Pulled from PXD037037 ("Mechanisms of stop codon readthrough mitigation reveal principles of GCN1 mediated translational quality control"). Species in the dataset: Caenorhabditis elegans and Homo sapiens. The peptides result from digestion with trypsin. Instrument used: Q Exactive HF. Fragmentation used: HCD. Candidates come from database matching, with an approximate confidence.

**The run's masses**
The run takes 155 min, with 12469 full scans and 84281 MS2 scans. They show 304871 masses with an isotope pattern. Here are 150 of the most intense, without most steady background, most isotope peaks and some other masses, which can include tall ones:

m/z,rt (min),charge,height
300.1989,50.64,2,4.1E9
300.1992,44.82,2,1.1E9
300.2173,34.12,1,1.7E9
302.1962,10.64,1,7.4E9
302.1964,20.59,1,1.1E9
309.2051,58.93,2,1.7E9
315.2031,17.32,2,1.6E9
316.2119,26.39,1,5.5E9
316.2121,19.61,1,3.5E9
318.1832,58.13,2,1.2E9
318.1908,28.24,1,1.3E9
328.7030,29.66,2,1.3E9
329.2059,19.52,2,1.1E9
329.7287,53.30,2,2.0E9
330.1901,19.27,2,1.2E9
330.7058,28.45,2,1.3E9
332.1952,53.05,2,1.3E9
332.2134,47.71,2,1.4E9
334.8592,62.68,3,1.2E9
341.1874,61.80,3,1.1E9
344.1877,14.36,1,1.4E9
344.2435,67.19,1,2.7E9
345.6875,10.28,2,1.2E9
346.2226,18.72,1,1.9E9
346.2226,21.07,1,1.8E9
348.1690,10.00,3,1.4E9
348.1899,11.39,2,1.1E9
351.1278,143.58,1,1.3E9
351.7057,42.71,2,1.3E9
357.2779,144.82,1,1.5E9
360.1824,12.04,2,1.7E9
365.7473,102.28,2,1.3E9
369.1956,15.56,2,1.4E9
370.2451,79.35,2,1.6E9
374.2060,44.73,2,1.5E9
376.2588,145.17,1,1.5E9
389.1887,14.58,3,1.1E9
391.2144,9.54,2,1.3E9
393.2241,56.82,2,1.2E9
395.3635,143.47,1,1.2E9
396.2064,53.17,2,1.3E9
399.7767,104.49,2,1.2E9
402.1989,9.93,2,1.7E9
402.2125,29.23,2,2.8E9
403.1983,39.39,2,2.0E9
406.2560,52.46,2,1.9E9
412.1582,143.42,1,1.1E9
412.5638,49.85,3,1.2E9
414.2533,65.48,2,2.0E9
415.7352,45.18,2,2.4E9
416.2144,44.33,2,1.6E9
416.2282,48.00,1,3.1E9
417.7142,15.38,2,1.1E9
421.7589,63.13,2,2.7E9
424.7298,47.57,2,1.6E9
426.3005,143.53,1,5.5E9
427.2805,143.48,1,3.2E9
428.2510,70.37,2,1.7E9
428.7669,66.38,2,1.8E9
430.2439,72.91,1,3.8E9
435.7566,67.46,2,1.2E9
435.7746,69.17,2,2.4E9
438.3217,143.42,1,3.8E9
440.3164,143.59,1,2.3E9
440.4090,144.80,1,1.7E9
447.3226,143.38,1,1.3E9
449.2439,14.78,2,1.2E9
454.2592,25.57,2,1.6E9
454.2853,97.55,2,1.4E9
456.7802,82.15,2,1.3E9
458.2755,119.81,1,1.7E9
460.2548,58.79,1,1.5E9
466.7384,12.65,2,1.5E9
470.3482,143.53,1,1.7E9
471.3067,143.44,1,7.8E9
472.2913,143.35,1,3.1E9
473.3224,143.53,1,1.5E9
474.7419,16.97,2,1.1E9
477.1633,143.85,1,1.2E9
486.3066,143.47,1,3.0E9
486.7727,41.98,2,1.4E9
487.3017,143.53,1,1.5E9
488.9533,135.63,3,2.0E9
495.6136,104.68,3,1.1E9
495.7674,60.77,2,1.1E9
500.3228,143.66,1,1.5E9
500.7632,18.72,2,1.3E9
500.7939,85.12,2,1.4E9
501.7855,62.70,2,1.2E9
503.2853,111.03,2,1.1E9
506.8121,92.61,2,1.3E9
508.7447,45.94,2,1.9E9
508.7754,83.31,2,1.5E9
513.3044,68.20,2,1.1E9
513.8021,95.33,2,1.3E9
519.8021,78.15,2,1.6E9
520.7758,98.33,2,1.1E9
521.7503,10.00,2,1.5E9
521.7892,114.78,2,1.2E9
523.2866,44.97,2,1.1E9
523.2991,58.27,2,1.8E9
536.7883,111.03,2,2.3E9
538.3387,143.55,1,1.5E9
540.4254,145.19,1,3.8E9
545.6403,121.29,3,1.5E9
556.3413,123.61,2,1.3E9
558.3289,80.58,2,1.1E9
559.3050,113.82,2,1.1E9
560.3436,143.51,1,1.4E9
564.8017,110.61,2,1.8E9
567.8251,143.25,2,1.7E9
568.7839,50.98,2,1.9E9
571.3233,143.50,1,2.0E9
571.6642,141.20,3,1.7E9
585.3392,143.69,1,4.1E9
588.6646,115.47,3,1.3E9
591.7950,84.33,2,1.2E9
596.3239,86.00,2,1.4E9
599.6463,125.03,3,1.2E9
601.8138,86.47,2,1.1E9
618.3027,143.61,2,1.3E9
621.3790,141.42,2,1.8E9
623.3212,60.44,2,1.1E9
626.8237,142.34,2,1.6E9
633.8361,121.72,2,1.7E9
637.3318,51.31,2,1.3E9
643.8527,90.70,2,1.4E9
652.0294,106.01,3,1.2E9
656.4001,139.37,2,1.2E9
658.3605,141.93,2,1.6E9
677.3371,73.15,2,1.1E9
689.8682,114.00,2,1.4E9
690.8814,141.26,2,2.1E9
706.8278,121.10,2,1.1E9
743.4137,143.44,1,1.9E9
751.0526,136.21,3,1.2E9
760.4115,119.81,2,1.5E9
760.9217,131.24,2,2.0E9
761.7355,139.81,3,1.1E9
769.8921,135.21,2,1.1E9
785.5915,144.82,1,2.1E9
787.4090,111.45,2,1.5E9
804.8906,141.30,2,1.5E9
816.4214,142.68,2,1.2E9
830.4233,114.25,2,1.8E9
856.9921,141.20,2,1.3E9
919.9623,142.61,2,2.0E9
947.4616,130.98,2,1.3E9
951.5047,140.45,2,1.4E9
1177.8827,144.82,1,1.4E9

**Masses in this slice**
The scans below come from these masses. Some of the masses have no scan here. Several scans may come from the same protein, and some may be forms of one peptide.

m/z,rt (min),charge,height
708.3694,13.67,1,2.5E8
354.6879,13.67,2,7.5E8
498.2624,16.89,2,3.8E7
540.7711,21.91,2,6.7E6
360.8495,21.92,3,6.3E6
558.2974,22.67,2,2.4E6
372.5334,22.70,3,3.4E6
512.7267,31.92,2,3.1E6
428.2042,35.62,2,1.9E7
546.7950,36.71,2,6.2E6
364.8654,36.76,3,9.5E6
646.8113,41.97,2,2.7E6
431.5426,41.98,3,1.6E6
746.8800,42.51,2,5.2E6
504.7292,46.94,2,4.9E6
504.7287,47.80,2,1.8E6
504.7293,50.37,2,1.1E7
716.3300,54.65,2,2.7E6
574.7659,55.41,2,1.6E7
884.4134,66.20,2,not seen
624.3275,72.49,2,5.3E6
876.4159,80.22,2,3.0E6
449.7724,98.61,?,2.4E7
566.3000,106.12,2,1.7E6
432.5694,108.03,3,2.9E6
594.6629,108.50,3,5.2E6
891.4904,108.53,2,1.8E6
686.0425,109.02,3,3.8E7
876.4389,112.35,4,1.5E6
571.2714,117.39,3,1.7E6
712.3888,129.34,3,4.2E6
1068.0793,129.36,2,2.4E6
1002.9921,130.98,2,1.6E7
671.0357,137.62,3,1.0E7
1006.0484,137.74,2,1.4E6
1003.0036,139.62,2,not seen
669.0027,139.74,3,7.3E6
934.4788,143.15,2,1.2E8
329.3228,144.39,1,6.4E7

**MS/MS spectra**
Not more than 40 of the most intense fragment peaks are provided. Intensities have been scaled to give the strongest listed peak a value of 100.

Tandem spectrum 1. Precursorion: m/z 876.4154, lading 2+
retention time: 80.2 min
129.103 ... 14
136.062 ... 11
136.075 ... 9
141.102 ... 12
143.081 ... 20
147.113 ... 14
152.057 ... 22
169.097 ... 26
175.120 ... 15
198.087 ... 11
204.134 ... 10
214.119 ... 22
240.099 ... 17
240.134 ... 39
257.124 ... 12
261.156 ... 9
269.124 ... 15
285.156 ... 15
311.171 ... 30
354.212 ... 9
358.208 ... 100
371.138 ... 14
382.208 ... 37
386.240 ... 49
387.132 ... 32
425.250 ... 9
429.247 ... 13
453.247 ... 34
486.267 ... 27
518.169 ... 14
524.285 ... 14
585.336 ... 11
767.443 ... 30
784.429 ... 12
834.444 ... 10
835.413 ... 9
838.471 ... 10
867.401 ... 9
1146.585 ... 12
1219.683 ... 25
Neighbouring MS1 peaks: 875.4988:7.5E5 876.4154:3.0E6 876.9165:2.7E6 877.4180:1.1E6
Annotated peaks: 147.113 y1+ +K | 204.134 y2+ +G | 261.156 y3+ +G | 358.208 y4+ +P | 429.247 y5+ +A | 486.267 y6+ +G | 585.336 y7+ +V | 784.429 y10+ +GAA | 1146.585 y14+ | 257.124 b2+ +QQ | 129.103 y1-H2O+ | 240.099 b2-NH3+ | 371.138 b3-NH3+ | 518.169 b4-NH3+ | 867.401 parent-H2O++
Likeliest peptide: QQMM(+15.99)AGSFAGAAVGAPGGK
Confidence: 0.70
Alternatives: QQM(+15.99)MAGSFAGAAVGAPGGK, 0.30
Too few site-determining ions to place the modification firmly.

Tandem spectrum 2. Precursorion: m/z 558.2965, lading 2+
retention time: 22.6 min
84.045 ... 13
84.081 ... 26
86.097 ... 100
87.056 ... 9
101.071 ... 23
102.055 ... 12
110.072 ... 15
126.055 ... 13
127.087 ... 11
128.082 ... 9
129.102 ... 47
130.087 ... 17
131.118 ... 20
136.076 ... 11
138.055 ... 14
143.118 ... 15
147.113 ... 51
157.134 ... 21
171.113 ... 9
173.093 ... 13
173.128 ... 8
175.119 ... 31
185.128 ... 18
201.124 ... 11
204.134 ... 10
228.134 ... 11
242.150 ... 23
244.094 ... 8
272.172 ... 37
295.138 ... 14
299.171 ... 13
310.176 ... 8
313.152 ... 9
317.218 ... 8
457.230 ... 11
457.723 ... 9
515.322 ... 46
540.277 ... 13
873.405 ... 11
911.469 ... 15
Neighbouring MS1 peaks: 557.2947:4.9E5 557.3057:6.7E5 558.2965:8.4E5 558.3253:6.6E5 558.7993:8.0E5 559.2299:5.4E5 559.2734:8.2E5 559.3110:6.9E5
Annotated peaks: 147.113 y1+ +K | 310.176 y2+ +Y | 185.128 b2+ +IA | 129.102 y1-H2O+ | 130.087 y1-NH3+ | 457.230 y8-H2O++ | 457.723 y8-NH3++ | 157.134 a2+ | 84.045 imm(E-H2O) | 84.081 imm(K-NH3) | 86.097 imm(L/I) | 101.071 imm(Q) | 102.055 imm(E) | 110.072 imm(H) | 136.076 imm(Y)
Likeliest peptide: IAQEAGHVYK
Confidence: 0.90
Alternatives: -

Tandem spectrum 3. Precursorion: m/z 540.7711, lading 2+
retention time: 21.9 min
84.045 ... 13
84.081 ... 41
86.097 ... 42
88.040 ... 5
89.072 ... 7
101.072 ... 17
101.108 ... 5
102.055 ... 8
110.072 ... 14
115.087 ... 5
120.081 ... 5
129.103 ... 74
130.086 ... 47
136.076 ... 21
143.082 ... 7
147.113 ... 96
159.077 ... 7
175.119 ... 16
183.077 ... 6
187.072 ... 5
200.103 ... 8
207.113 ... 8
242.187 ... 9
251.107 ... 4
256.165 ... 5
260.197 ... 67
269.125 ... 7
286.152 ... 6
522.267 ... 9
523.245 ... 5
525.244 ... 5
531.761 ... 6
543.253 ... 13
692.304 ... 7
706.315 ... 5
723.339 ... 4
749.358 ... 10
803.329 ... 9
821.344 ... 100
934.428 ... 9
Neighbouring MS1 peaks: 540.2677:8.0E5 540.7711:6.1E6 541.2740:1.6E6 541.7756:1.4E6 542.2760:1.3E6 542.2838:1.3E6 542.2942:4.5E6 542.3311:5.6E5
Annotated peaks: 147.113 y1+ +K | 260.197 y2+ +L | 286.152 b2+ +ER | 543.253 b4+ +QE | 706.315 b5+ +Y | 821.344 b6+ +D | 934.428 b7+ +L | 129.103 y1-H2O+ | 130.086 y1-NH3+ | 242.187 y2-H2O+ | 269.125 b2-NH3+ | 525.244 b4-H2O+ | 803.329 b6-H2O+ | 102.055 a1+ | 531.761 parent-H2O++ | 84.045 imm(E-H2O) | 84.081 imm(K-NH3) | 86.097 imm(L/I) | 88.040 imm(D) | 101.072 imm(Q) | 101.108 imm(K) | 136.076 imm(Y)
Likeliest peptide: ERQEYDLK
Confidence: 0.99
Alternatives: -

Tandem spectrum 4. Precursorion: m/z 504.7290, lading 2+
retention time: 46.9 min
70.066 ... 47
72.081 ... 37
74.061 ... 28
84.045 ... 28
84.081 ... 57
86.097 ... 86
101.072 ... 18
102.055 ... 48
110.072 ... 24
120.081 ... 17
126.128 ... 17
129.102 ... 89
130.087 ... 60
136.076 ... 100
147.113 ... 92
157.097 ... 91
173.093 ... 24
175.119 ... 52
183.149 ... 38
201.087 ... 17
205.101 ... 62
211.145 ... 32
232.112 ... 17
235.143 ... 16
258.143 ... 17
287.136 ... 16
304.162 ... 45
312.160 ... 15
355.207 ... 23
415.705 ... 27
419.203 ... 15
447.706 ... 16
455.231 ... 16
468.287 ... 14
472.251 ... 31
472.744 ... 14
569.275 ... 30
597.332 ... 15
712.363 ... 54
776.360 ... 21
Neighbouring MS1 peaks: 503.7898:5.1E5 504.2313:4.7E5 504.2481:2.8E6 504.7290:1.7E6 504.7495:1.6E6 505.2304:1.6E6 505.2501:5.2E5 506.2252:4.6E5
Annotated peaks: 175.119 y1+ +R | 419.203 y3+ +PM(+15.99) | 776.360 y6+ +DEL | 355.207 y3-CH4SO+ | 597.332 y5-CH4SO+ | 712.363 y6-CH4SO+ | 74.061 a1+ | 205.101 a2+ | 70.066 imm(P) | 84.045 imm(E-H2O) | 86.097 imm(L/I) | 102.055 imm(E)
Likeliest peptide: TMDELPM(+15.99)R
Confidence: 0.90
Alternatives: -

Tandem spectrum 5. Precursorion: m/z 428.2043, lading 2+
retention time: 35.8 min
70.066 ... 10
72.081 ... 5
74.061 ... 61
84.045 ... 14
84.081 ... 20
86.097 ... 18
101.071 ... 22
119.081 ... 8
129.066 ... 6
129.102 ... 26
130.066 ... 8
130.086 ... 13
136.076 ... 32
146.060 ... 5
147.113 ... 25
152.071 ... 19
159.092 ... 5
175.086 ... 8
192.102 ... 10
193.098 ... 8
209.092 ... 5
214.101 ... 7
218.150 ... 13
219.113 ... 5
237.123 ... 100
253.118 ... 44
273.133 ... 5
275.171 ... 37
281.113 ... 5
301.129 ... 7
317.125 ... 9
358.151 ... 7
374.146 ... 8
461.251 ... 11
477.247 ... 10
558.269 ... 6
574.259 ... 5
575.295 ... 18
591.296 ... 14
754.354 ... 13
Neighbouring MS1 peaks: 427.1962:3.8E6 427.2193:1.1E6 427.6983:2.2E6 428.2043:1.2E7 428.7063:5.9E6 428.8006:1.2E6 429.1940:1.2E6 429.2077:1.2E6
Annotated peaks: none made
Likeliest peptide: unknown

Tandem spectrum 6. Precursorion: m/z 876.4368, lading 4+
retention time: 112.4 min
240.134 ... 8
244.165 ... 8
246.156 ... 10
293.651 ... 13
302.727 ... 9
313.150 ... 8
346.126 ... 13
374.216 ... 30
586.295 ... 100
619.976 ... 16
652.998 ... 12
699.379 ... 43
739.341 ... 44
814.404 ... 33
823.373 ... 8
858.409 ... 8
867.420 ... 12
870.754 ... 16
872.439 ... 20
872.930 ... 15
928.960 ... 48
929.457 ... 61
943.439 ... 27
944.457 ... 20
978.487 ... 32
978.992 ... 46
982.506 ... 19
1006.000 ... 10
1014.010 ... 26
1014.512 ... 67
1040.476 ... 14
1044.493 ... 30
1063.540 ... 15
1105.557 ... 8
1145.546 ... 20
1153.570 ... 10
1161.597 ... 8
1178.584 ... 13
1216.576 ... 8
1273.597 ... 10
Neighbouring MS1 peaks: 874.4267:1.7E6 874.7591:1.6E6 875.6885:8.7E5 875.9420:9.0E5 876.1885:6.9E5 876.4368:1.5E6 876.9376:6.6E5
Annotated peaks: 246.156 y2+ +AR | 374.216 y3+ +Q | 586.295 y5+ +PD | 293.651 y5++ | 699.379 y6+ +L | 814.404 y7+ +D | 943.439 y8+ +E | 1044.493 y9+ +T | 1145.546 y10+ +T | 1216.576 y11+ +A | 1273.597 y12+ +G | 1040.476 b11+ | 1153.570 b12+ +L | 872.439 b17++ | 929.457 b18++ +N | 619.976 b18+++ | 978.992 b19++ +V | 652.998 b19+++ | 1014.512 b20++ +A | 1178.584 b24++ | 1006.000 b20-NH3++ | 1105.557 b22-H2O++ | 346.126 internal-TED
Likeliest peptide: LVGVSHGM(+15.99)GADLPN(+0.98)HQLNVAVTGATTEDLPDQAR selected as M+2
Confidence: 0.45
Alternatives: LVGVSHGM(+15.99)GADLPNHQLNVAVTGATTEDLPDQAR selected as M+3, 0.25; LVGVSHGM(+15.99)GADLPNHQ(+0.98)LNVAVTGATTEDLPDQAR selected as M+2, 0.10; LVGVSHGM(+15.99)GADLPNHQLN(+0.98)VAVTGATTEDLPDQAR selected as M+2, 0.10
The 1 Da shift has two readings: isotope or deamidation.

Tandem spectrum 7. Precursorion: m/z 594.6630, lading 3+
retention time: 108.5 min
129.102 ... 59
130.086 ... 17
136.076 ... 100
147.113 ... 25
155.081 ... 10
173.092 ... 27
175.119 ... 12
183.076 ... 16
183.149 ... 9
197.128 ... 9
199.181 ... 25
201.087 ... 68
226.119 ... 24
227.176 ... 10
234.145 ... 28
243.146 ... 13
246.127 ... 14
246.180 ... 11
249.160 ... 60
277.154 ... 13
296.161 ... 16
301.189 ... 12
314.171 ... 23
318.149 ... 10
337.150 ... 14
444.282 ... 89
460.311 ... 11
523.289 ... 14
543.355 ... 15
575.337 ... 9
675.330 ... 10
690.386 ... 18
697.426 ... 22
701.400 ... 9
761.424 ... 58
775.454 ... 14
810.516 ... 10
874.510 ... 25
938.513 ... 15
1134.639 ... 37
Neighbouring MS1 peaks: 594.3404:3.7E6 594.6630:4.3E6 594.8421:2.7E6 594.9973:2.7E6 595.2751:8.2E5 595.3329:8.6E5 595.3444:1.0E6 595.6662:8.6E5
Annotated peaks: 147.113 y1+ +K | 246.180 y2+ +V | 460.311 y4+ +TI | 575.337 y5+ +D | 775.454 y7+ +SL | 938.513 y8+ +Y | 1134.639 y10+ +PV | 277.154 b2+ +LY | 129.102 y1-H2O+ | 130.086 y1-NH3+ | 249.160 a2+ | 675.330 internal-PVYSLD | 136.076 imm(Y)
Likeliest peptide: LYENKPVYSLDTIVK
Confidence: 0.99
Alternatives: -

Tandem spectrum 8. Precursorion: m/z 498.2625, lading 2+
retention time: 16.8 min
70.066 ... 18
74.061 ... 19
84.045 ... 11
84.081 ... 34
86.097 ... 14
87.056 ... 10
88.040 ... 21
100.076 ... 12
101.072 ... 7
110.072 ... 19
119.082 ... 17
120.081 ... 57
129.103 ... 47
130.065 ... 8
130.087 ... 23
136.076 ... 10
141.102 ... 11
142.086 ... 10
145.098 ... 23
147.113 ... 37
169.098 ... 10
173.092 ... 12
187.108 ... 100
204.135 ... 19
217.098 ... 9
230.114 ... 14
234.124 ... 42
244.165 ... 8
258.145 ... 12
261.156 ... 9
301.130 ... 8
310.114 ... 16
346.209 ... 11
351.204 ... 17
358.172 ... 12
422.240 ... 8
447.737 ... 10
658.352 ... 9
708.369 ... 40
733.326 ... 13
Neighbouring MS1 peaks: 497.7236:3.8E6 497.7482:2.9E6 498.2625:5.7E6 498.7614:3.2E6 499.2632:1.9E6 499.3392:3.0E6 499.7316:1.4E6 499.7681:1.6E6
Annotated peaks: 147.113 y1+ +K | 204.135 y2+ +G | 351.204 y3+ +F | 422.240 y4+ +A | 708.369 y7+ +GTQ | 447.737 y8++ +K(+58.01) | 129.103 y1-H2O+ | 130.087 y1-NH3+ | 187.108 y2-NH3+ | 74.061 a1+ | 230.114 internal-TQ | 358.172 internal-GTQA | 84.045 imm(Q-NH3) | 84.081 imm(K-NH3) | 101.072 imm(Q) | 120.081 imm(F)
Likeliest peptide: TK(+58.01)GTQAFGK
Confidence: 0.75
Alternatives: -

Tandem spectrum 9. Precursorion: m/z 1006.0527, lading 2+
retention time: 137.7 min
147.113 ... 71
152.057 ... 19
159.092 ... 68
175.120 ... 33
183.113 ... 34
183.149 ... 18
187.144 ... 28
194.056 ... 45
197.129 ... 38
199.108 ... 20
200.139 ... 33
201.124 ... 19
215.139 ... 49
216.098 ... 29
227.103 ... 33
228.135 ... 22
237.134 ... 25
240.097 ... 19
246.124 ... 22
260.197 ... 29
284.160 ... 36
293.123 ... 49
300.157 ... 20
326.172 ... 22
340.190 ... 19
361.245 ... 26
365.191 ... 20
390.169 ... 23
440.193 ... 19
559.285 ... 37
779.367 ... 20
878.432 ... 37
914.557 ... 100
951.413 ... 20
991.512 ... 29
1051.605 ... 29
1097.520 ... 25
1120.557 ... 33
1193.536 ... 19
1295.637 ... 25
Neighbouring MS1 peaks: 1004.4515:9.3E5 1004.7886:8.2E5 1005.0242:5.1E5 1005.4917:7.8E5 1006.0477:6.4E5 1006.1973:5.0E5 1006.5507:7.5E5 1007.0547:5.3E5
Annotated peaks: 147.113 y1+ +K | 260.197 y2+ +L | 361.245 y3+ +T | 914.557 y8+ | 1051.605 y9+ +H | 215.139 b2+ +LT | 1295.637 b12+ | 197.129 b2-H2O+ | 284.160 b3-H2O+ | 187.144 a2+ | 199.108 internal-PT | 216.098 internal-TN | 159.092 imm(W)
Likeliest peptide: LTSWTNSGLHPTILETLK
Confidence: 0.90
Alternatives: -

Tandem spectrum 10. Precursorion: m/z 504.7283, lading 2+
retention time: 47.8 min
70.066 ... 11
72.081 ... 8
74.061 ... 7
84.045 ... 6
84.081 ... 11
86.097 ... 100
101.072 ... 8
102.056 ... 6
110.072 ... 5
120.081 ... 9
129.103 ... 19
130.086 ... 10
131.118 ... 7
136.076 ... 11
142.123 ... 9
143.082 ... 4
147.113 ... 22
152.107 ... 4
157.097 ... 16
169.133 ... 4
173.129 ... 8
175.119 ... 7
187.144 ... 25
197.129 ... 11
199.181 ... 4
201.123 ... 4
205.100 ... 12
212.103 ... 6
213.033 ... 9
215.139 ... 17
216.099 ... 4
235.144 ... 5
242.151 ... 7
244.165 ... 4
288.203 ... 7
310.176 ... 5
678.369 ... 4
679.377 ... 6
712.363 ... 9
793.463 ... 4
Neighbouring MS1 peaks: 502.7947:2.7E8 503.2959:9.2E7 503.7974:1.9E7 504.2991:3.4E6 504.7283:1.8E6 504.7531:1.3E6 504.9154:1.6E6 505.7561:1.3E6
Annotated peaks: 175.119 y1+ +R | 712.363 y6-CH4SO+ | 74.061 a1+ | 205.100 a2+ | 70.066 imm(P) | 84.045 imm(E-H2O) | 86.097 imm(L/I) | 102.056 imm(E)
Likeliest peptide: TMDELPM(+15.99)R
Confidence: 0.45
Alternatives: TM(+15.99)DELPMR, 0.15
Too few site-determining ions to place the modification firmly.

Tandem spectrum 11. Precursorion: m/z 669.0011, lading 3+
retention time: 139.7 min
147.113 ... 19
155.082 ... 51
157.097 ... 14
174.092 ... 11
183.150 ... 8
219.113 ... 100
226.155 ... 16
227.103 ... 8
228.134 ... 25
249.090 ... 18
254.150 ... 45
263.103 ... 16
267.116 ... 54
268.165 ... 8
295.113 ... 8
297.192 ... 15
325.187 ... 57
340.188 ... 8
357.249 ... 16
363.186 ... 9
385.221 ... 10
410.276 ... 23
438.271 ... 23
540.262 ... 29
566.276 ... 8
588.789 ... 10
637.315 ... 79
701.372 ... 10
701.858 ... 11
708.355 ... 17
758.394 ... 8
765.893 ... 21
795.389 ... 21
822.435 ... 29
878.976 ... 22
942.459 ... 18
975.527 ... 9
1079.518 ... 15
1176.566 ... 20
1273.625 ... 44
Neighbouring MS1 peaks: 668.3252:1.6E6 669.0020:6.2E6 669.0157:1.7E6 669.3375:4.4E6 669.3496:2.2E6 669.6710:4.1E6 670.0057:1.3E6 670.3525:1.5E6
Annotated peaks: 147.113 y1+ +K | 363.186 y3+ +SE | 708.355 y6+ +PFT | 795.389 y7+ +S | 942.459 y8+ +F | 1079.518 y9+ +H | 540.262 y9++ | 1176.566 y10+ +P | 588.789 y10++ | 1273.625 y11+ +P | 637.315 y11++ | 295.113 b2+ +YM | 267.116 a2+ | 228.134 internal-GVA | 254.150 internal-PGV | 325.187 internal-PGVA | 438.271 internal-PGVAL | 566.276 internal-PPHFS
Likeliest peptide: YMPGVALPPHFSPFTSEK
Confidence: 0.99
Alternatives: -

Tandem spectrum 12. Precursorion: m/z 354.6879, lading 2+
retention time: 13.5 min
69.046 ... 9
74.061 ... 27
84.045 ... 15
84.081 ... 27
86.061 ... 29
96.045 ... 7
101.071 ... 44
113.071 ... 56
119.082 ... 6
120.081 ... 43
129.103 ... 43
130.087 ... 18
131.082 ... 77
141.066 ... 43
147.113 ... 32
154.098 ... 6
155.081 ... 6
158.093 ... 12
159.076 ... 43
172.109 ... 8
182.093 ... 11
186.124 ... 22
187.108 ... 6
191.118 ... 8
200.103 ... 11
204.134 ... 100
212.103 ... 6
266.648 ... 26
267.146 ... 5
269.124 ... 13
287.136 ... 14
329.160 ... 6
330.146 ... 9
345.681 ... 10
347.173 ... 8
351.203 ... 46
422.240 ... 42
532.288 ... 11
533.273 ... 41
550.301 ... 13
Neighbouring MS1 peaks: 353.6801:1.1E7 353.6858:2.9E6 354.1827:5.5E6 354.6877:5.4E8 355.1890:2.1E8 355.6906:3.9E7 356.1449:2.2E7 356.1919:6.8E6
Annotated peaks: 147.113 y1+ +K | 204.134 y2+ +G | 351.203 y3+ +F | 422.240 y4+ +A | 550.301 y5+ +Q | 159.076 b2+ +GT | 287.136 b3+ +Q | 129.103 y1-H2O+ | 130.087 y1-NH3+ | 186.124 y2-H2O+ | 187.108 y2-NH3+ | 533.273 y5-NH3+ | 141.066 b2-H2O+ | 269.124 b3-H2O+ | 131.082 a2+ | 345.681 parent-H2O++ | 172.109 internal-QA-CO | 200.103 internal-QA | 347.173 internal-QAF | 74.061 imm(T) | 84.045 imm(Q-NH3) | 84.081 imm(K-NH3) | 101.071 imm(Q) | 120.081 imm(F)
Likeliest peptide: GTQAFGK
Confidence: 0.95
Alternatives: -

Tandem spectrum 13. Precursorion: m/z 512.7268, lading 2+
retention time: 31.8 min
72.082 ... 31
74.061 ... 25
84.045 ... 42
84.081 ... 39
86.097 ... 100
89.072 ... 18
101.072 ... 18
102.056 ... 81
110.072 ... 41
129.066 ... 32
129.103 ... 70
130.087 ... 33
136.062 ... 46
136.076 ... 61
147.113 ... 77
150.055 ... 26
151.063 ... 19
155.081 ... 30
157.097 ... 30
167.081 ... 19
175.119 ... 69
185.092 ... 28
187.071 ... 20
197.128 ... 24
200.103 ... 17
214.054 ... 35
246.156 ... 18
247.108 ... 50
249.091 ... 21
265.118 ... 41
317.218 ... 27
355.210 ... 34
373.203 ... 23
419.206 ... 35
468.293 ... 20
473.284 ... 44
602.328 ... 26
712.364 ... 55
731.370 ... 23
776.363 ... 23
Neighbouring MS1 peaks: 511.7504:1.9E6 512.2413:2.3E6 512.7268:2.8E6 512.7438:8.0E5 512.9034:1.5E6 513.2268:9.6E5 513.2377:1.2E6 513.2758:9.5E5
Compared with scan 4, the neutral mass is about 16.00 Da heavier. Shared peaks include scan 4's y1+, y3+ and y6+.
Annotated peaks: 175.119 y1+ +R | 419.206 y3+ +PM(+15.99) | 776.363 y6+ +DEL | 249.091 b2+ +TM(+15.99) | 355.210 y3-CH4SO+ | 468.293 y4-CH4SO+ | 712.364 y6-CH4SO+ | 185.092 b2-CH4SO+ | 74.061 a1+ | 84.045 imm(E-H2O) | 86.097 imm(L/I) | 102.056 imm(E)
Likeliest peptide: TM(+15.99)DELPM(+15.99)R
Confidence: 0.90
Alternatives: -

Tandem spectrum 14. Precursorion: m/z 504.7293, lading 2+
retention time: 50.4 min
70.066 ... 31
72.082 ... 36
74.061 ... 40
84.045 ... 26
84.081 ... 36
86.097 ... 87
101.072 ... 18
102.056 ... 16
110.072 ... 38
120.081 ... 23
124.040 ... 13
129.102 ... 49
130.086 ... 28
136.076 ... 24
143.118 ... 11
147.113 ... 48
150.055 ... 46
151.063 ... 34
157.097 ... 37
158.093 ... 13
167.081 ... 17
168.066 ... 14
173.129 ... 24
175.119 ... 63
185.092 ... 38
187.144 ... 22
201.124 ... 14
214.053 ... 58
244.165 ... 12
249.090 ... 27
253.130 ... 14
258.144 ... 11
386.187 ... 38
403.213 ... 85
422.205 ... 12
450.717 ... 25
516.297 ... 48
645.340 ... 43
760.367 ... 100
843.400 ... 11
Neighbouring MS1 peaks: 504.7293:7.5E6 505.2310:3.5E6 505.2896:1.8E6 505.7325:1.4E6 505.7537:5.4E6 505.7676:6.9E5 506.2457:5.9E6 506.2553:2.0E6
Compared with scan 13, the neutral mass is about 16.00 Da lighter. Shared peaks include that scan's b2+ and y1+. Moved by the same mass: scan 13's y3+ to 403.213, y6+ to 760.367.
Annotated peaks: 175.119 y1+ +R | 403.213 y3+ +PM | 516.297 y4+ +L | 645.340 y5+ +E | 760.367 y6+ +D | 249.090 b2+ +TM(+15.99) | 158.093 y1-NH3+ | 386.187 y3-NH3+ | 843.400 y7-CH4SO+ | 185.092 b2-CH4SO+ | 74.061 a1+ | 70.066 imm(P) | 84.045 imm(E-H2O) | 86.097 imm(L/I) | 102.056 imm(E)
Likeliest peptide: TM(+15.99)DELPMR
Confidence: 0.99
Alternatives: -

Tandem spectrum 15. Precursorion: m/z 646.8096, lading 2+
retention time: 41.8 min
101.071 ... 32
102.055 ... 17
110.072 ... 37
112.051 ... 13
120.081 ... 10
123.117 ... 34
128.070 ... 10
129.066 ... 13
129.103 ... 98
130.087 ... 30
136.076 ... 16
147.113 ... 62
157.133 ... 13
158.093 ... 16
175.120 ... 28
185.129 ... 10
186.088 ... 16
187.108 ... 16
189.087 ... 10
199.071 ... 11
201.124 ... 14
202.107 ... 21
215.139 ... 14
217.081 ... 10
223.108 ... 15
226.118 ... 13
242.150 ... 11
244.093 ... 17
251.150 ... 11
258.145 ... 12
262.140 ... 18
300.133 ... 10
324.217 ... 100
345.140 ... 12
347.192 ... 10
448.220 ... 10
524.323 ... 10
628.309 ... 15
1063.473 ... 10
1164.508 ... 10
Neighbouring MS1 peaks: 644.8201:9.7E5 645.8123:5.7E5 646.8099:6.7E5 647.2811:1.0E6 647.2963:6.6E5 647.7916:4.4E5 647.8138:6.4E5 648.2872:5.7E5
Annotated peaks: 147.113 y1+ +K | 262.140 y2+ +D | 448.220 y3+ +W | 1063.473 y9+ | 1164.508 y10+ +T | 129.103 y1-H2O+ | 130.087 y1-NH3+ | 101.071 imm(Q)
Likeliest peptide: KTDGSIQDWDK
Confidence: 0.99
Alternatives: -

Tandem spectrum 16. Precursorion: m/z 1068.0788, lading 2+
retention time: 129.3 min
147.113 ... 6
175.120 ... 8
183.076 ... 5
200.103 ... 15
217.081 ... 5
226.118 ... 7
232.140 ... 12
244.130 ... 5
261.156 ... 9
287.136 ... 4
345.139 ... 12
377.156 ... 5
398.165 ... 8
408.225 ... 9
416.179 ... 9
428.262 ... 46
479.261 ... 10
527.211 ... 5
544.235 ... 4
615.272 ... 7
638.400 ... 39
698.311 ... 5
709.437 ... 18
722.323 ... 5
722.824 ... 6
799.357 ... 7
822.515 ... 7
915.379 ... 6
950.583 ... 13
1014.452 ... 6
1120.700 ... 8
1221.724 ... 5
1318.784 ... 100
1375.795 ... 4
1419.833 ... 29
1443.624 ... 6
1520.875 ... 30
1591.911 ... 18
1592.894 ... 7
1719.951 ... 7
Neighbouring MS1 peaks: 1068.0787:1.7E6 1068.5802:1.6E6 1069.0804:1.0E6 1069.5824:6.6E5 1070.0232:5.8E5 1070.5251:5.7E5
Annotated peaks: 175.120 y1+ +R | 232.140 y2+ +G | 428.262 y4+ +PV | 638.400 y6+ +PI | 709.437 y7+ +A | 822.515 y8+ +L | 950.583 y9+ +Q | 1120.700 y11+ +GI | 1221.724 y12+ +T | 1318.784 y13+ +P | 1419.833 y14+ +T | 1520.875 y15+ +T | 1591.911 y16+ +A | 1719.951 y17+ +Q | 200.103 b2+ +AQ | 287.136 b3+ +S | 416.179 b4+ +E | 544.235 b5+ +Q | 615.272 b6+ +A | 183.076 b2-NH3+ | 398.165 b4-H2O+ | 527.211 b5-NH3+ | 698.311 b7-H2O+ | 799.357 b8-H2O+ | 217.081 internal-SE | 345.139 internal-QSE
Likeliest peptide: AQSEQATTPTGIQLAPIPVGR
Confidence: 0.99
Alternatives: -

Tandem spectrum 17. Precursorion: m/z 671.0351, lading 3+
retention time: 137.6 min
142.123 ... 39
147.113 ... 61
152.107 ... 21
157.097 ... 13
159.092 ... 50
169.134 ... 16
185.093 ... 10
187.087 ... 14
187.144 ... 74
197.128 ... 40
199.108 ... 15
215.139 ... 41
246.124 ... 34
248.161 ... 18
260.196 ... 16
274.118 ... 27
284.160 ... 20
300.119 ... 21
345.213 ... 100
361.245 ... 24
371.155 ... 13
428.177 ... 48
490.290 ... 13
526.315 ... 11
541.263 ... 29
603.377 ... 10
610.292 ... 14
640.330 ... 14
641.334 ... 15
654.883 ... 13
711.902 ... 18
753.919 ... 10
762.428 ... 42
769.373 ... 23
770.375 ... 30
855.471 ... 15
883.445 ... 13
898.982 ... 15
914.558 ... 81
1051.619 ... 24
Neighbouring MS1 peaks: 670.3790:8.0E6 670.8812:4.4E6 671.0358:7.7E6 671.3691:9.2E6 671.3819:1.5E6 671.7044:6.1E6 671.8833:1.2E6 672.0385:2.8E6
Same neutral mass as scan 9, at another charge and at about the same time. Recurring here: scan 9's b2+, y1+, y2+, y3+, y8+ and y9+.
Annotated peaks: 147.113 y1+ +K | 260.196 y2+ +L | 361.245 y3+ +T | 490.290 y4+ +E | 603.377 y5+ +L | 914.558 y8+ +PTI | 1051.619 y9+ +H | 526.315 y9++ | 654.883 y12++ +SGL | 711.902 y13++ +N | 762.428 y14++ +T | 855.471 y15++ +W | 898.982 y16++ +S | 215.139 b2+ +LT | 753.919 y14-NH3++ | 197.128 b2-H2O+ | 284.160 b3-H2O+ | 187.144 a2+ | 199.108 internal-PT | 246.124 internal-SW-CO | 274.118 internal-SW | 159.092 imm(W)
Likeliest peptide: LTSWTNSGLHPTILETLK
Confidence: 0.99
Alternatives: -

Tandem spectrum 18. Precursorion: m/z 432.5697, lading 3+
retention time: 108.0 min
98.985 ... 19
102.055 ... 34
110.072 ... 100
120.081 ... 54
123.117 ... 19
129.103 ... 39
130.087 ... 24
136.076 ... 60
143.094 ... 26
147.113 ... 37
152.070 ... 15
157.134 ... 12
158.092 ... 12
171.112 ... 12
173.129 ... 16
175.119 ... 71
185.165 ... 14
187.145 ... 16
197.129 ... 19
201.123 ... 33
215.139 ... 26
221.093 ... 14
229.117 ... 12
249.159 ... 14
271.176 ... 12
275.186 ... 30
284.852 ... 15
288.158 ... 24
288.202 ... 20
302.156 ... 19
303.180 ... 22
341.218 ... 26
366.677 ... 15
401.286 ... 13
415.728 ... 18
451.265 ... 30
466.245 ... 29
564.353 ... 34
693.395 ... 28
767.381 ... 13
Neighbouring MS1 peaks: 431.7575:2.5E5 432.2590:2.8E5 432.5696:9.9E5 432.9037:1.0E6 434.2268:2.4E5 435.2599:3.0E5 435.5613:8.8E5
Annotated peaks: 175.119 y1+ +R | 288.202 y2+ +L | 693.395 y5+ +YLE | 341.218 b3+ +VLQ | 158.092 y1-NH3+ | 271.176 y2-NH3+ | 185.165 a2+ | 102.055 imm(E) | 120.081 imm(F) | 136.076 imm(Y)
Likeliest peptide: VLQDFYLELR
Confidence: 0.70
Alternatives: ASRIRAEM(+15.99)FAK, 0.05
The evidence is split between these peptides.

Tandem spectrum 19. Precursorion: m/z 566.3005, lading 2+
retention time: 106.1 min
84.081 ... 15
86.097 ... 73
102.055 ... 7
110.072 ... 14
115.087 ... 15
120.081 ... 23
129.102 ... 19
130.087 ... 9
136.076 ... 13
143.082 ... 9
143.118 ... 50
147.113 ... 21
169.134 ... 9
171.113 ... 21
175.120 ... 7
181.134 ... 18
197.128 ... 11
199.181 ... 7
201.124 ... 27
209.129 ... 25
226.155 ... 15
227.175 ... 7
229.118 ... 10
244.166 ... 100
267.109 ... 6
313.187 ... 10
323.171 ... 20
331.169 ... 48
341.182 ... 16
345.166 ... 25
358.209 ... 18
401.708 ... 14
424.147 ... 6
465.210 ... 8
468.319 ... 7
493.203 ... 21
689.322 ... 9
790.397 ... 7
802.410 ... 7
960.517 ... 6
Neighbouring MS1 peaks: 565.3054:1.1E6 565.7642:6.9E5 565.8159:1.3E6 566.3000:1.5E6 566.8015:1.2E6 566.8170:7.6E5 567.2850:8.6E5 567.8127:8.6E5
Annotated peaks: 147.113 y1+ +K | 790.397 y7+ | 229.118 b2+ +DL | 129.102 y1-H2O+ | 130.087 y1-NH3+ | 201.124 a2+ | 84.081 imm(K-NH3) | 86.097 imm(L/I) | 102.055 imm(E)
Likeliest peptide: DLINEALSEK
Confidence: 0.90
Alternatives: -

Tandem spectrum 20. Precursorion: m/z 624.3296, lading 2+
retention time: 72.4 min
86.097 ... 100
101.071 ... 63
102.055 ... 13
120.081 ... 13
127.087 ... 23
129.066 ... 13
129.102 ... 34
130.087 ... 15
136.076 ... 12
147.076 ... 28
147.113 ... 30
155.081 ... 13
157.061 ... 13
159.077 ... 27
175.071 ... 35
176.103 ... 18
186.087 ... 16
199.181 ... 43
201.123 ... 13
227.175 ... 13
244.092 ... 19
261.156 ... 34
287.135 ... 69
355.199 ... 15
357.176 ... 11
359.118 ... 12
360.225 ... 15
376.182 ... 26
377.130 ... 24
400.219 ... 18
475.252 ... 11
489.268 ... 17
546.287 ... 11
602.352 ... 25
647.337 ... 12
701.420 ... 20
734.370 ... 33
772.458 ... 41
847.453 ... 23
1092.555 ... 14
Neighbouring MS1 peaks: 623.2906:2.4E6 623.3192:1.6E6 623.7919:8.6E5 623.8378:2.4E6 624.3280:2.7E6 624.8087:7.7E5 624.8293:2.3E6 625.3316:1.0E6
Annotated peaks: 147.113 y1+ +K | 360.225 y3+ +NV | 489.268 y4+ +E | 602.352 y5+ +I | 701.420 y6+ +V | 772.458 y7+ +A | 175.071 b2+ +SS | 377.130 b4+ +SD | 129.102 y1-H2O+ | 130.087 y1-NH3+ | 157.061 b2-H2O+ | 244.092 b3-H2O+ | 359.118 b4-H2O+ | 147.076 a2+ | 357.176 internal-IEN | 86.097 imm(L/I) | 102.055 imm(E)
Likeliest peptide: SSSDVAVIENVK
Confidence: 0.99
Alternatives: -
Likely interfering peptide: TGQLLSTAVDNK (2+), giving 159.077 b2+ | 261.156 y2+ | 287.135 b3+ | 376.182 y3+ | 400.219 b4+ | 475.252 y4+ | 546.287 y5+ | 647.337 y6+ | 734.370 y7+ | 847.453 y8+

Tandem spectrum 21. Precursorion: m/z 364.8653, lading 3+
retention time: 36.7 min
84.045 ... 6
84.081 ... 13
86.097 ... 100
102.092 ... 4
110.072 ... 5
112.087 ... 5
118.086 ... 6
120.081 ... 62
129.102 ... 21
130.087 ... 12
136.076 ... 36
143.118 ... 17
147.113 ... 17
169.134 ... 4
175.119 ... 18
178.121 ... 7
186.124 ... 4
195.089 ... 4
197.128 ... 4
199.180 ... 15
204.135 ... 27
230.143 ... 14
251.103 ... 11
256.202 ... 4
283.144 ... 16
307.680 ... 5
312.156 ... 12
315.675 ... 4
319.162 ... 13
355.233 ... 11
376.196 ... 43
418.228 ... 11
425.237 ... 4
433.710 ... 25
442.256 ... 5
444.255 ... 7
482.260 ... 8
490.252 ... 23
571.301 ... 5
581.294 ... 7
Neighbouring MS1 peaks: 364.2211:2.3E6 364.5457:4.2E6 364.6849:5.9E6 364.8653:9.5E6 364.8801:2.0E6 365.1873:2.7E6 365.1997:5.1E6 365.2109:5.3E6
Annotated peaks: 175.119 y1+ +R | 230.143 y3++ +QR | 376.196 y5++ +YE | 433.710 y6++ +D | 490.252 y7++ +L | 442.256 y3-NH3+ | 571.301 y4-NH3+ | 199.180 a2+ | 84.045 imm(E-H2O) | 86.097 imm(L/I) | 112.087 imm(R-NH3) | 136.076 imm(Y)
Likeliest peptide: LLDYEQRR
Confidence: 0.85
Alternatives: -

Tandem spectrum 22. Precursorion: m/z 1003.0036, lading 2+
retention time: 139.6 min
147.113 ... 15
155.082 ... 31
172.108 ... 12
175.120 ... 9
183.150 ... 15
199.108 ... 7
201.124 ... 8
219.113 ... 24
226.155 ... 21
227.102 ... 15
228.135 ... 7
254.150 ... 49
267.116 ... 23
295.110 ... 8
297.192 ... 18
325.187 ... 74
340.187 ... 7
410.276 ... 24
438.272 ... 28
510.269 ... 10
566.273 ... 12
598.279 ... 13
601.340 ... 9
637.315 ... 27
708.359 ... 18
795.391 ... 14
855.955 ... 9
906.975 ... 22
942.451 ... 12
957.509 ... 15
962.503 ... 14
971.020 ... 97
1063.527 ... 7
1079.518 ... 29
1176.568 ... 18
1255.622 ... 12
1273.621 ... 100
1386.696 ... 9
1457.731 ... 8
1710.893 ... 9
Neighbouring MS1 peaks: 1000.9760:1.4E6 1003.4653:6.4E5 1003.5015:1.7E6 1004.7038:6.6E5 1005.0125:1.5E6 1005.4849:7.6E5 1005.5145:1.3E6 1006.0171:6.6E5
Same neutral mass as scan 11, in a different charge state and at about the same time. Recurring here: that scan's y1+, y6+, y7+, y8+, y9+, y10+, y11+ and y11++.
Annotated peaks: 147.113 y1+ +K | 708.359 y6+ | 795.391 y7+ +S | 942.451 y8+ +F | 1079.518 y9+ +H | 1176.568 y10+ +P | 1273.621 y11+ +P | 637.315 y11++ | 1386.696 y12+ +L | 1457.731 y13+ +A | 1710.893 y16+ +PGV | 855.955 y16++ | 295.110 b2+ +YM | 1063.527 b10+ | 1255.622 y11-H2O+ | 267.116 a2+ | 228.135 internal-GVA | 254.150 internal-PGV | 325.187 internal-PGVA | 438.272 internal-PGVAL | 566.273 internal-PPHFS
Likeliest peptide: YMPGVALPPHFSPFTSEK
Confidence: 0.99
Alternatives: -

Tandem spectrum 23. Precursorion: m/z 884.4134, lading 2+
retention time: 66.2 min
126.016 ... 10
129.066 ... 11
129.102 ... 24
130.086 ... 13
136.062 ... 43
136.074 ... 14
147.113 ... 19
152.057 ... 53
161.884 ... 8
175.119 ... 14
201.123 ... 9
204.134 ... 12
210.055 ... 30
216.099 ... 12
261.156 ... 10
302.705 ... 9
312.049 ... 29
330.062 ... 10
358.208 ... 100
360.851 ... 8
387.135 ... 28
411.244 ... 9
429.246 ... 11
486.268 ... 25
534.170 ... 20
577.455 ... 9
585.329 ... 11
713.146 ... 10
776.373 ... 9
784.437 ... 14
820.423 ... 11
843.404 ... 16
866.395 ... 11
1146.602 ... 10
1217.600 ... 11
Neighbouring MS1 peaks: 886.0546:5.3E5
Annotated peaks: 147.113 y1+ +K | 204.134 y2+ +G | 261.156 y3+ +G | 358.208 y4+ +P | 429.246 y5+ +A | 486.268 y6+ +G | 585.329 y7+ +V | 784.437 y10+ +GAA | 1146.602 y14+ | 129.102 y1-H2O+ | 130.086 y1-NH3+ | 387.135 b3-NH3+ | 534.170 b4-NH3+ | 129.066 internal-AG | 216.099 internal-AGS
Likeliest peptide: QQM(+15.99)M(+15.99)AGSFAGAAVGAPGGK
Confidence: 0.99
Alternatives: -

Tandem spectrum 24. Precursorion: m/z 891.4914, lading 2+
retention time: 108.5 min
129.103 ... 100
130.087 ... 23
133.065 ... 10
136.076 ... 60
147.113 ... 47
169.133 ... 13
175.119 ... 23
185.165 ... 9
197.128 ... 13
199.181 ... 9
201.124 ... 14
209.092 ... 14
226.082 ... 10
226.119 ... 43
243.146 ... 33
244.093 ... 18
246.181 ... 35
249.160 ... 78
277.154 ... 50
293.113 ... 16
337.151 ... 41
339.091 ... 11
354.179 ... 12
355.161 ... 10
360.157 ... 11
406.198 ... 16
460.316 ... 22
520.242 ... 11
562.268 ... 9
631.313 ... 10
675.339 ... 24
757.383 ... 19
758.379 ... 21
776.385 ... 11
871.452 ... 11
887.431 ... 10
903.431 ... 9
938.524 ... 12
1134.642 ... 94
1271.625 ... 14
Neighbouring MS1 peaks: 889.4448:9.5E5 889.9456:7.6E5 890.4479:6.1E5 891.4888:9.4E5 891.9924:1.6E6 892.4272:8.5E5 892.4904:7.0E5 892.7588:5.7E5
Same neutral mass as scan 7, at another charge and at about the same time. Shared peaks include that scan's b2+, y1+, y2+, y4+, y8+ and y10+.
Annotated peaks: 147.113 y1+ +K | 246.181 y2+ +V | 460.316 y4+ +TI | 938.524 y8+ | 1134.642 y10+ +PV | 277.154 b2+ +LY | 406.198 b3+ +E | 520.242 b4+ +N | 129.103 y1-H2O+ | 130.087 y1-NH3+ | 631.313 b5-NH3+ | 249.160 a2+ | 169.133 internal-PV-CO | 197.128 internal-PV | 201.124 internal-SL | 226.082 internal-EN-H2O | 243.146 internal-NK | 244.093 internal-EN | 293.113 internal-YE | 675.339 internal-PVYSLD | 136.076 imm(Y)
Likeliest peptide: LYENKPVYSLDTIVK
Confidence: 0.99
Alternatives: -

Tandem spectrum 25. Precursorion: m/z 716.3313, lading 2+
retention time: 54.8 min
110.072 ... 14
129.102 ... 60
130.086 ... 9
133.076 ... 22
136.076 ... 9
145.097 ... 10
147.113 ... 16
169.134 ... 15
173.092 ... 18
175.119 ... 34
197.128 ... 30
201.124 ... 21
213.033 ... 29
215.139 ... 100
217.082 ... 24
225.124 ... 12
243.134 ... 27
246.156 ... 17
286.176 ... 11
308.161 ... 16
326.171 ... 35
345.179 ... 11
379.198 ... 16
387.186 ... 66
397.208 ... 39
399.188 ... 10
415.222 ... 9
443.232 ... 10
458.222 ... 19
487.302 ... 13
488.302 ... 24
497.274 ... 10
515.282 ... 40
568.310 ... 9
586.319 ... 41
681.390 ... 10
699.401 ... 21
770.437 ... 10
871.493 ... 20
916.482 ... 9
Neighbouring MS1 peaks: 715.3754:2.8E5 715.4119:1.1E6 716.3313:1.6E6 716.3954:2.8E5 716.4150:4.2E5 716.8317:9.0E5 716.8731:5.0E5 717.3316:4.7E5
Annotated peaks: none made
Likeliest peptide: no reliable match

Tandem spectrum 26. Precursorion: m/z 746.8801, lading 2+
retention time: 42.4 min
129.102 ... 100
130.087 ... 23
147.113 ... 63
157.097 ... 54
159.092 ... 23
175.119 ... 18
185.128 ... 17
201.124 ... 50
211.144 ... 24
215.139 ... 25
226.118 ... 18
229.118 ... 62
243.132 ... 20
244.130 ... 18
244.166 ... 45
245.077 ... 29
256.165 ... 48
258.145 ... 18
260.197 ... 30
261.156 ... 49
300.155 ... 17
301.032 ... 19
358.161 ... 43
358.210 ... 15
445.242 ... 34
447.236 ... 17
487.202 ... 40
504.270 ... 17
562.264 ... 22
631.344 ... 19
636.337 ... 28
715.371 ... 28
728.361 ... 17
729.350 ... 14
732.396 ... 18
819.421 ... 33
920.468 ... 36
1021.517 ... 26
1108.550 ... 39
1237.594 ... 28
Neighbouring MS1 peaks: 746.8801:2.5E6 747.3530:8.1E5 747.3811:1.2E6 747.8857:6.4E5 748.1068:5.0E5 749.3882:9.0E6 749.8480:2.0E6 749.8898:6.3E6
Annotated peaks: 147.113 y1+ +K | 244.166 y2+ +P | 358.210 y3+ +N | 445.242 y4+ +S | 631.344 y6+ +SV | 732.396 y7+ +T | 819.421 y8+ +S | 920.468 y9+ +T | 1021.517 y10+ +T | 1108.550 y11+ +S | 1237.594 y12+ +E | 157.097 b2+ +GV | 256.165 b3+ +V | 130.087 y1-NH3+ | 129.102 a2+ | 201.124 internal-VE-CO | 229.118 internal-VE
Likeliest peptide: GVVESTTSTSVSNPK
Confidence: 0.99
Alternatives: -

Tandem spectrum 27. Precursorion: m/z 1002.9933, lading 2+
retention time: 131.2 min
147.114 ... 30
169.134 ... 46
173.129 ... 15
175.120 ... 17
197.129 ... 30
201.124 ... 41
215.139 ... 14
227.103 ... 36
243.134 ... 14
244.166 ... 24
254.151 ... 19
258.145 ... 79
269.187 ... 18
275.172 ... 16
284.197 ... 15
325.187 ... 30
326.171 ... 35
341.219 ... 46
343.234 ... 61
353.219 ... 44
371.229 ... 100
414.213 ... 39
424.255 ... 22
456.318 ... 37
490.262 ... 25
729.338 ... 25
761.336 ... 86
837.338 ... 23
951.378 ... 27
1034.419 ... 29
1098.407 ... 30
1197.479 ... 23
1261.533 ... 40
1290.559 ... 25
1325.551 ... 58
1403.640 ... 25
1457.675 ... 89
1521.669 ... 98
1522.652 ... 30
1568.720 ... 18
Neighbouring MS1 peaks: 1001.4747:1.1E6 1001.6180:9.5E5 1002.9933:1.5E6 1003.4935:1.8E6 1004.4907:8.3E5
Annotated peaks: none made
Likeliest peptide: unassigned

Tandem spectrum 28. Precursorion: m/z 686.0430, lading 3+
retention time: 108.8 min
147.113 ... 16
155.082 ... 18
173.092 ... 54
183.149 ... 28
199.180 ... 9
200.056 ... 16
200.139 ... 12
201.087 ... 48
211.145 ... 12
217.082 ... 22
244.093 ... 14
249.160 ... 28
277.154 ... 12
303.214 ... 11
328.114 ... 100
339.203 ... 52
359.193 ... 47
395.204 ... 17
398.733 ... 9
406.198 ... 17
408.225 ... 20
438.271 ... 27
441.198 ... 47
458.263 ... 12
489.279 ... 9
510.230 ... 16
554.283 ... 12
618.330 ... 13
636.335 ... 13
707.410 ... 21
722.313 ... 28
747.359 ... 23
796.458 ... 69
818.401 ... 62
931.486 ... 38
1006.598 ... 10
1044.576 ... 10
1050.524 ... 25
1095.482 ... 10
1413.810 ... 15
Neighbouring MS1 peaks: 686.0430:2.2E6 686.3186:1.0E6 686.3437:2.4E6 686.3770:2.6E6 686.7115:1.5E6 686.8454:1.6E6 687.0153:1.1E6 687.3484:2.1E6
Annotated peaks: 147.113 y1+ +K | 359.193 y3+ +PD | 458.263 y4+ +V | 796.458 y7+ +PLQ | 398.733 y7++ | 1006.598 y9+ +PI | 1413.810 y13+ | 707.410 y13++ | 201.087 b2+ +AE | 1050.524 b11+ | 173.092 a2+ | 244.093 internal-GDA | 339.203 internal-PLQ | 408.225 internal-PPVN | 438.271 internal-PLQV
Likeliest peptide: AEGDAAKPPVNPIPLQVPDK
Confidence: 0.90
Alternatives: -

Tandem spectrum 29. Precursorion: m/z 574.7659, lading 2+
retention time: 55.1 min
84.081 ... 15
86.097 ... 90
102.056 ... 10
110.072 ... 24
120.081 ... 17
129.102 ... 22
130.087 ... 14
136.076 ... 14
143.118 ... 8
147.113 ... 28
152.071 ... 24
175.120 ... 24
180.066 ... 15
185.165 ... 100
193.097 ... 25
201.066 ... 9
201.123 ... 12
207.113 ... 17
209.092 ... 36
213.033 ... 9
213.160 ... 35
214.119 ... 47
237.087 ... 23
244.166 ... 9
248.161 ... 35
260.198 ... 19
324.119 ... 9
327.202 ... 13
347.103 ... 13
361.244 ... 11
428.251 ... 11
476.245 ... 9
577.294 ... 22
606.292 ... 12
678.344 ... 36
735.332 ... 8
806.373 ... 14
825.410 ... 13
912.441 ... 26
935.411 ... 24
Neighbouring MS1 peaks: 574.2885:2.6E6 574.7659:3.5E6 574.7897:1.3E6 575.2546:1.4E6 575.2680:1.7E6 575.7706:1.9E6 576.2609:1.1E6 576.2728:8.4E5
Annotated peaks: none made
Likeliest peptide: unidentified

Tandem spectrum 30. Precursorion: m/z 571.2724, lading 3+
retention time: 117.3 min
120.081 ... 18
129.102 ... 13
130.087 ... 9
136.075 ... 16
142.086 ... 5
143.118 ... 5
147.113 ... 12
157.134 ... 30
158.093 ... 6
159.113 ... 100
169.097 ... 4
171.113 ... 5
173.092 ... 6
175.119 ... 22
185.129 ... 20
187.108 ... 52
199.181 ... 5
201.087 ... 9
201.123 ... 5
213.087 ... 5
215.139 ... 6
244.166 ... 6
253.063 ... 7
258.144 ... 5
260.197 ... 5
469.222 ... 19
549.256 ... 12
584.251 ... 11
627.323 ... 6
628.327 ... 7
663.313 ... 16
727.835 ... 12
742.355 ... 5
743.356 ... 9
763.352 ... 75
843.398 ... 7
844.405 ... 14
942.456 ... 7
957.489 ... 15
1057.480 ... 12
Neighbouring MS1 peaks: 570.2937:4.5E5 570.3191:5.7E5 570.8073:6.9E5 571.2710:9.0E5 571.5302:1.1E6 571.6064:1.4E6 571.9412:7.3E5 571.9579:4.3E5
Annotated peaks: 175.119 y1+ +R | 469.222 y3+ +YM | 584.251 y4+ +D | 549.256 y8++ | 663.313 y10++ +LD | 727.835 y11++ +E | 763.352 y12++ +A | 187.108 b2+ +SV | 258.144 b3+ +A | 158.093 y1-NH3+ | 169.097 b2-H2O+ | 159.113 a2+ | 143.118 internal-VA-CO | 171.113 internal-VA | 173.092 internal-AE-CO | 201.087 internal-AE | 136.075 imm(Y)
Likeliest peptide: SVAELDRELDDYMR
Confidence: 0.99
Alternatives: -

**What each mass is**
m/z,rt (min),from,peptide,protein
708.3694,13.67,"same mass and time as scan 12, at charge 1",GTQAFGK,rpl-37.2
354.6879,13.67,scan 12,GTQAFGK,rpl-37.2
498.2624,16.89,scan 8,TK(+58.01)GTQAFGK (uncertain),"rpl-37.2, if the peptide is right"
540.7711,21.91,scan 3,ERQEYDLK,tnt-2
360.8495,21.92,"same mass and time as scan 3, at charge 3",ERQEYDLK,tnt-2
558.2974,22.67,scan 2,IAQEAGHVYK,syx-18
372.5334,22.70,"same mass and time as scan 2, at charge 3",IAQEAGHVYK,syx-18
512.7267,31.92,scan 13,TM(+15.99)DELPM(+15.99)R,lpd-7
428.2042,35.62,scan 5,unassigned,-
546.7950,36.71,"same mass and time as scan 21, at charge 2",LLDYEQRR,tnt-2
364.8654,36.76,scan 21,LLDYEQRR,tnt-2
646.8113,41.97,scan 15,KTDGSIQDWDK,skr-2
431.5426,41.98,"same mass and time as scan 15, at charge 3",KTDGSIQDWDK,skr-2
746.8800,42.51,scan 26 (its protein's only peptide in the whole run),GVVESTTSTSVSNPK,Uncharacterized protein (O18238) (rests on one peptide)
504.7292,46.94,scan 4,TMDELPM(+15.99)R,lpd-7
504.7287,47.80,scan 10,TMDELPM(+15.99)R (only a guess),"lpd-7, if the peptide is right"
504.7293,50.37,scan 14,TM(+15.99)DELPMR,lpd-7
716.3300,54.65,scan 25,unassigned,-
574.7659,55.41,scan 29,unassigned,-
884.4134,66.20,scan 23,QQM(+15.99)M(+15.99)AGSFAGAAVGAPGGK,tnt-2
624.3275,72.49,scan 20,SSSDVAVIENVK,CPG4 domain-containing protein (G5EDV0)
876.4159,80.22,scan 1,QQMM(+15.99)AGSFAGAAVGAPGGK (site uncertain),tnt-2
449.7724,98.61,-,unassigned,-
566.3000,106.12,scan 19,DLINEALSEK,CPG4 domain-containing protein (G5EDV0)
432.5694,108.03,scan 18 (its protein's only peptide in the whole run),VLQDFYLELR (uncertain),"MCM8, if the peptide is right (rests on one peptide)"
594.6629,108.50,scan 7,LYENKPVYSLDTIVK,lpd-7
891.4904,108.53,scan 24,LYENKPVYSLDTIVK,lpd-7
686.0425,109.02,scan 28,AEGDAAKPPVNPIPLQVPDK,tnt-2
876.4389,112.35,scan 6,LVGVSHGM(+15.99)GADLPN(+0.98)HQLNVAVTGATTEDLPDQAR selected as M+2 (uncertain),Lipase_GDSL domain-containing protein (Q8I4J6)
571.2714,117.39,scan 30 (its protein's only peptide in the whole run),SVAELDRELDDYMR,Chromatin target of PRMT1 protein C-terminal domain-containing protein (Q9BPN9) (rests on one peptide)
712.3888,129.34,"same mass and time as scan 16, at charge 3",AQSEQATTPTGIQLAPIPVGR,Lipase_GDSL domain-containing protein (Q8I4J6)
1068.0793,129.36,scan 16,AQSEQATTPTGIQLAPIPVGR,Lipase_GDSL domain-containing protein (Q8I4J6)
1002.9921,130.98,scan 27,unassigned,-
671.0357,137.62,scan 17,LTSWTNSGLHPTILETLK,rde-12
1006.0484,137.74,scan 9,LTSWTNSGLHPTILETLK,rde-12
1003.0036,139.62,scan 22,YMPGVALPPHFSPFTSEK,lpd-7
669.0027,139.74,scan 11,YMPGVALPPHFSPFTSEK,lpd-7
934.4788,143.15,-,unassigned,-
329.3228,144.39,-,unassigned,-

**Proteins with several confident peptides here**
- Scans 1, 3, 21, 23 and 28: 4 peptides of Troponin T (tnt-2, Q7Z072). These scans cover residues 91-98, 167-185, 267-274 and 377-396 of its 428 residues.
- Scans 4, 7, 11, 13, 14, 22 and 24: 3 peptides of Pescadillo homolog (lpd-7, Q95Y89). These scans cover residues 107-121, 396-413 and 443-450 of its 531 residues. Scan 10 may belong here too.
- Scans 6 and 16: 2 peptides of Lipase_GDSL domain-containing protein (CELE_F36A2.9, Q8I4J6). These scans cover residues 205-238 and 530-550 of its 565 residues.
- Scans 19 and 20: 2 peptides of CPG4 domain-containing protein (CELE_E01G4.6, G5EDV0). These scans cover residues 400-409 and 658-669 of its 884 residues.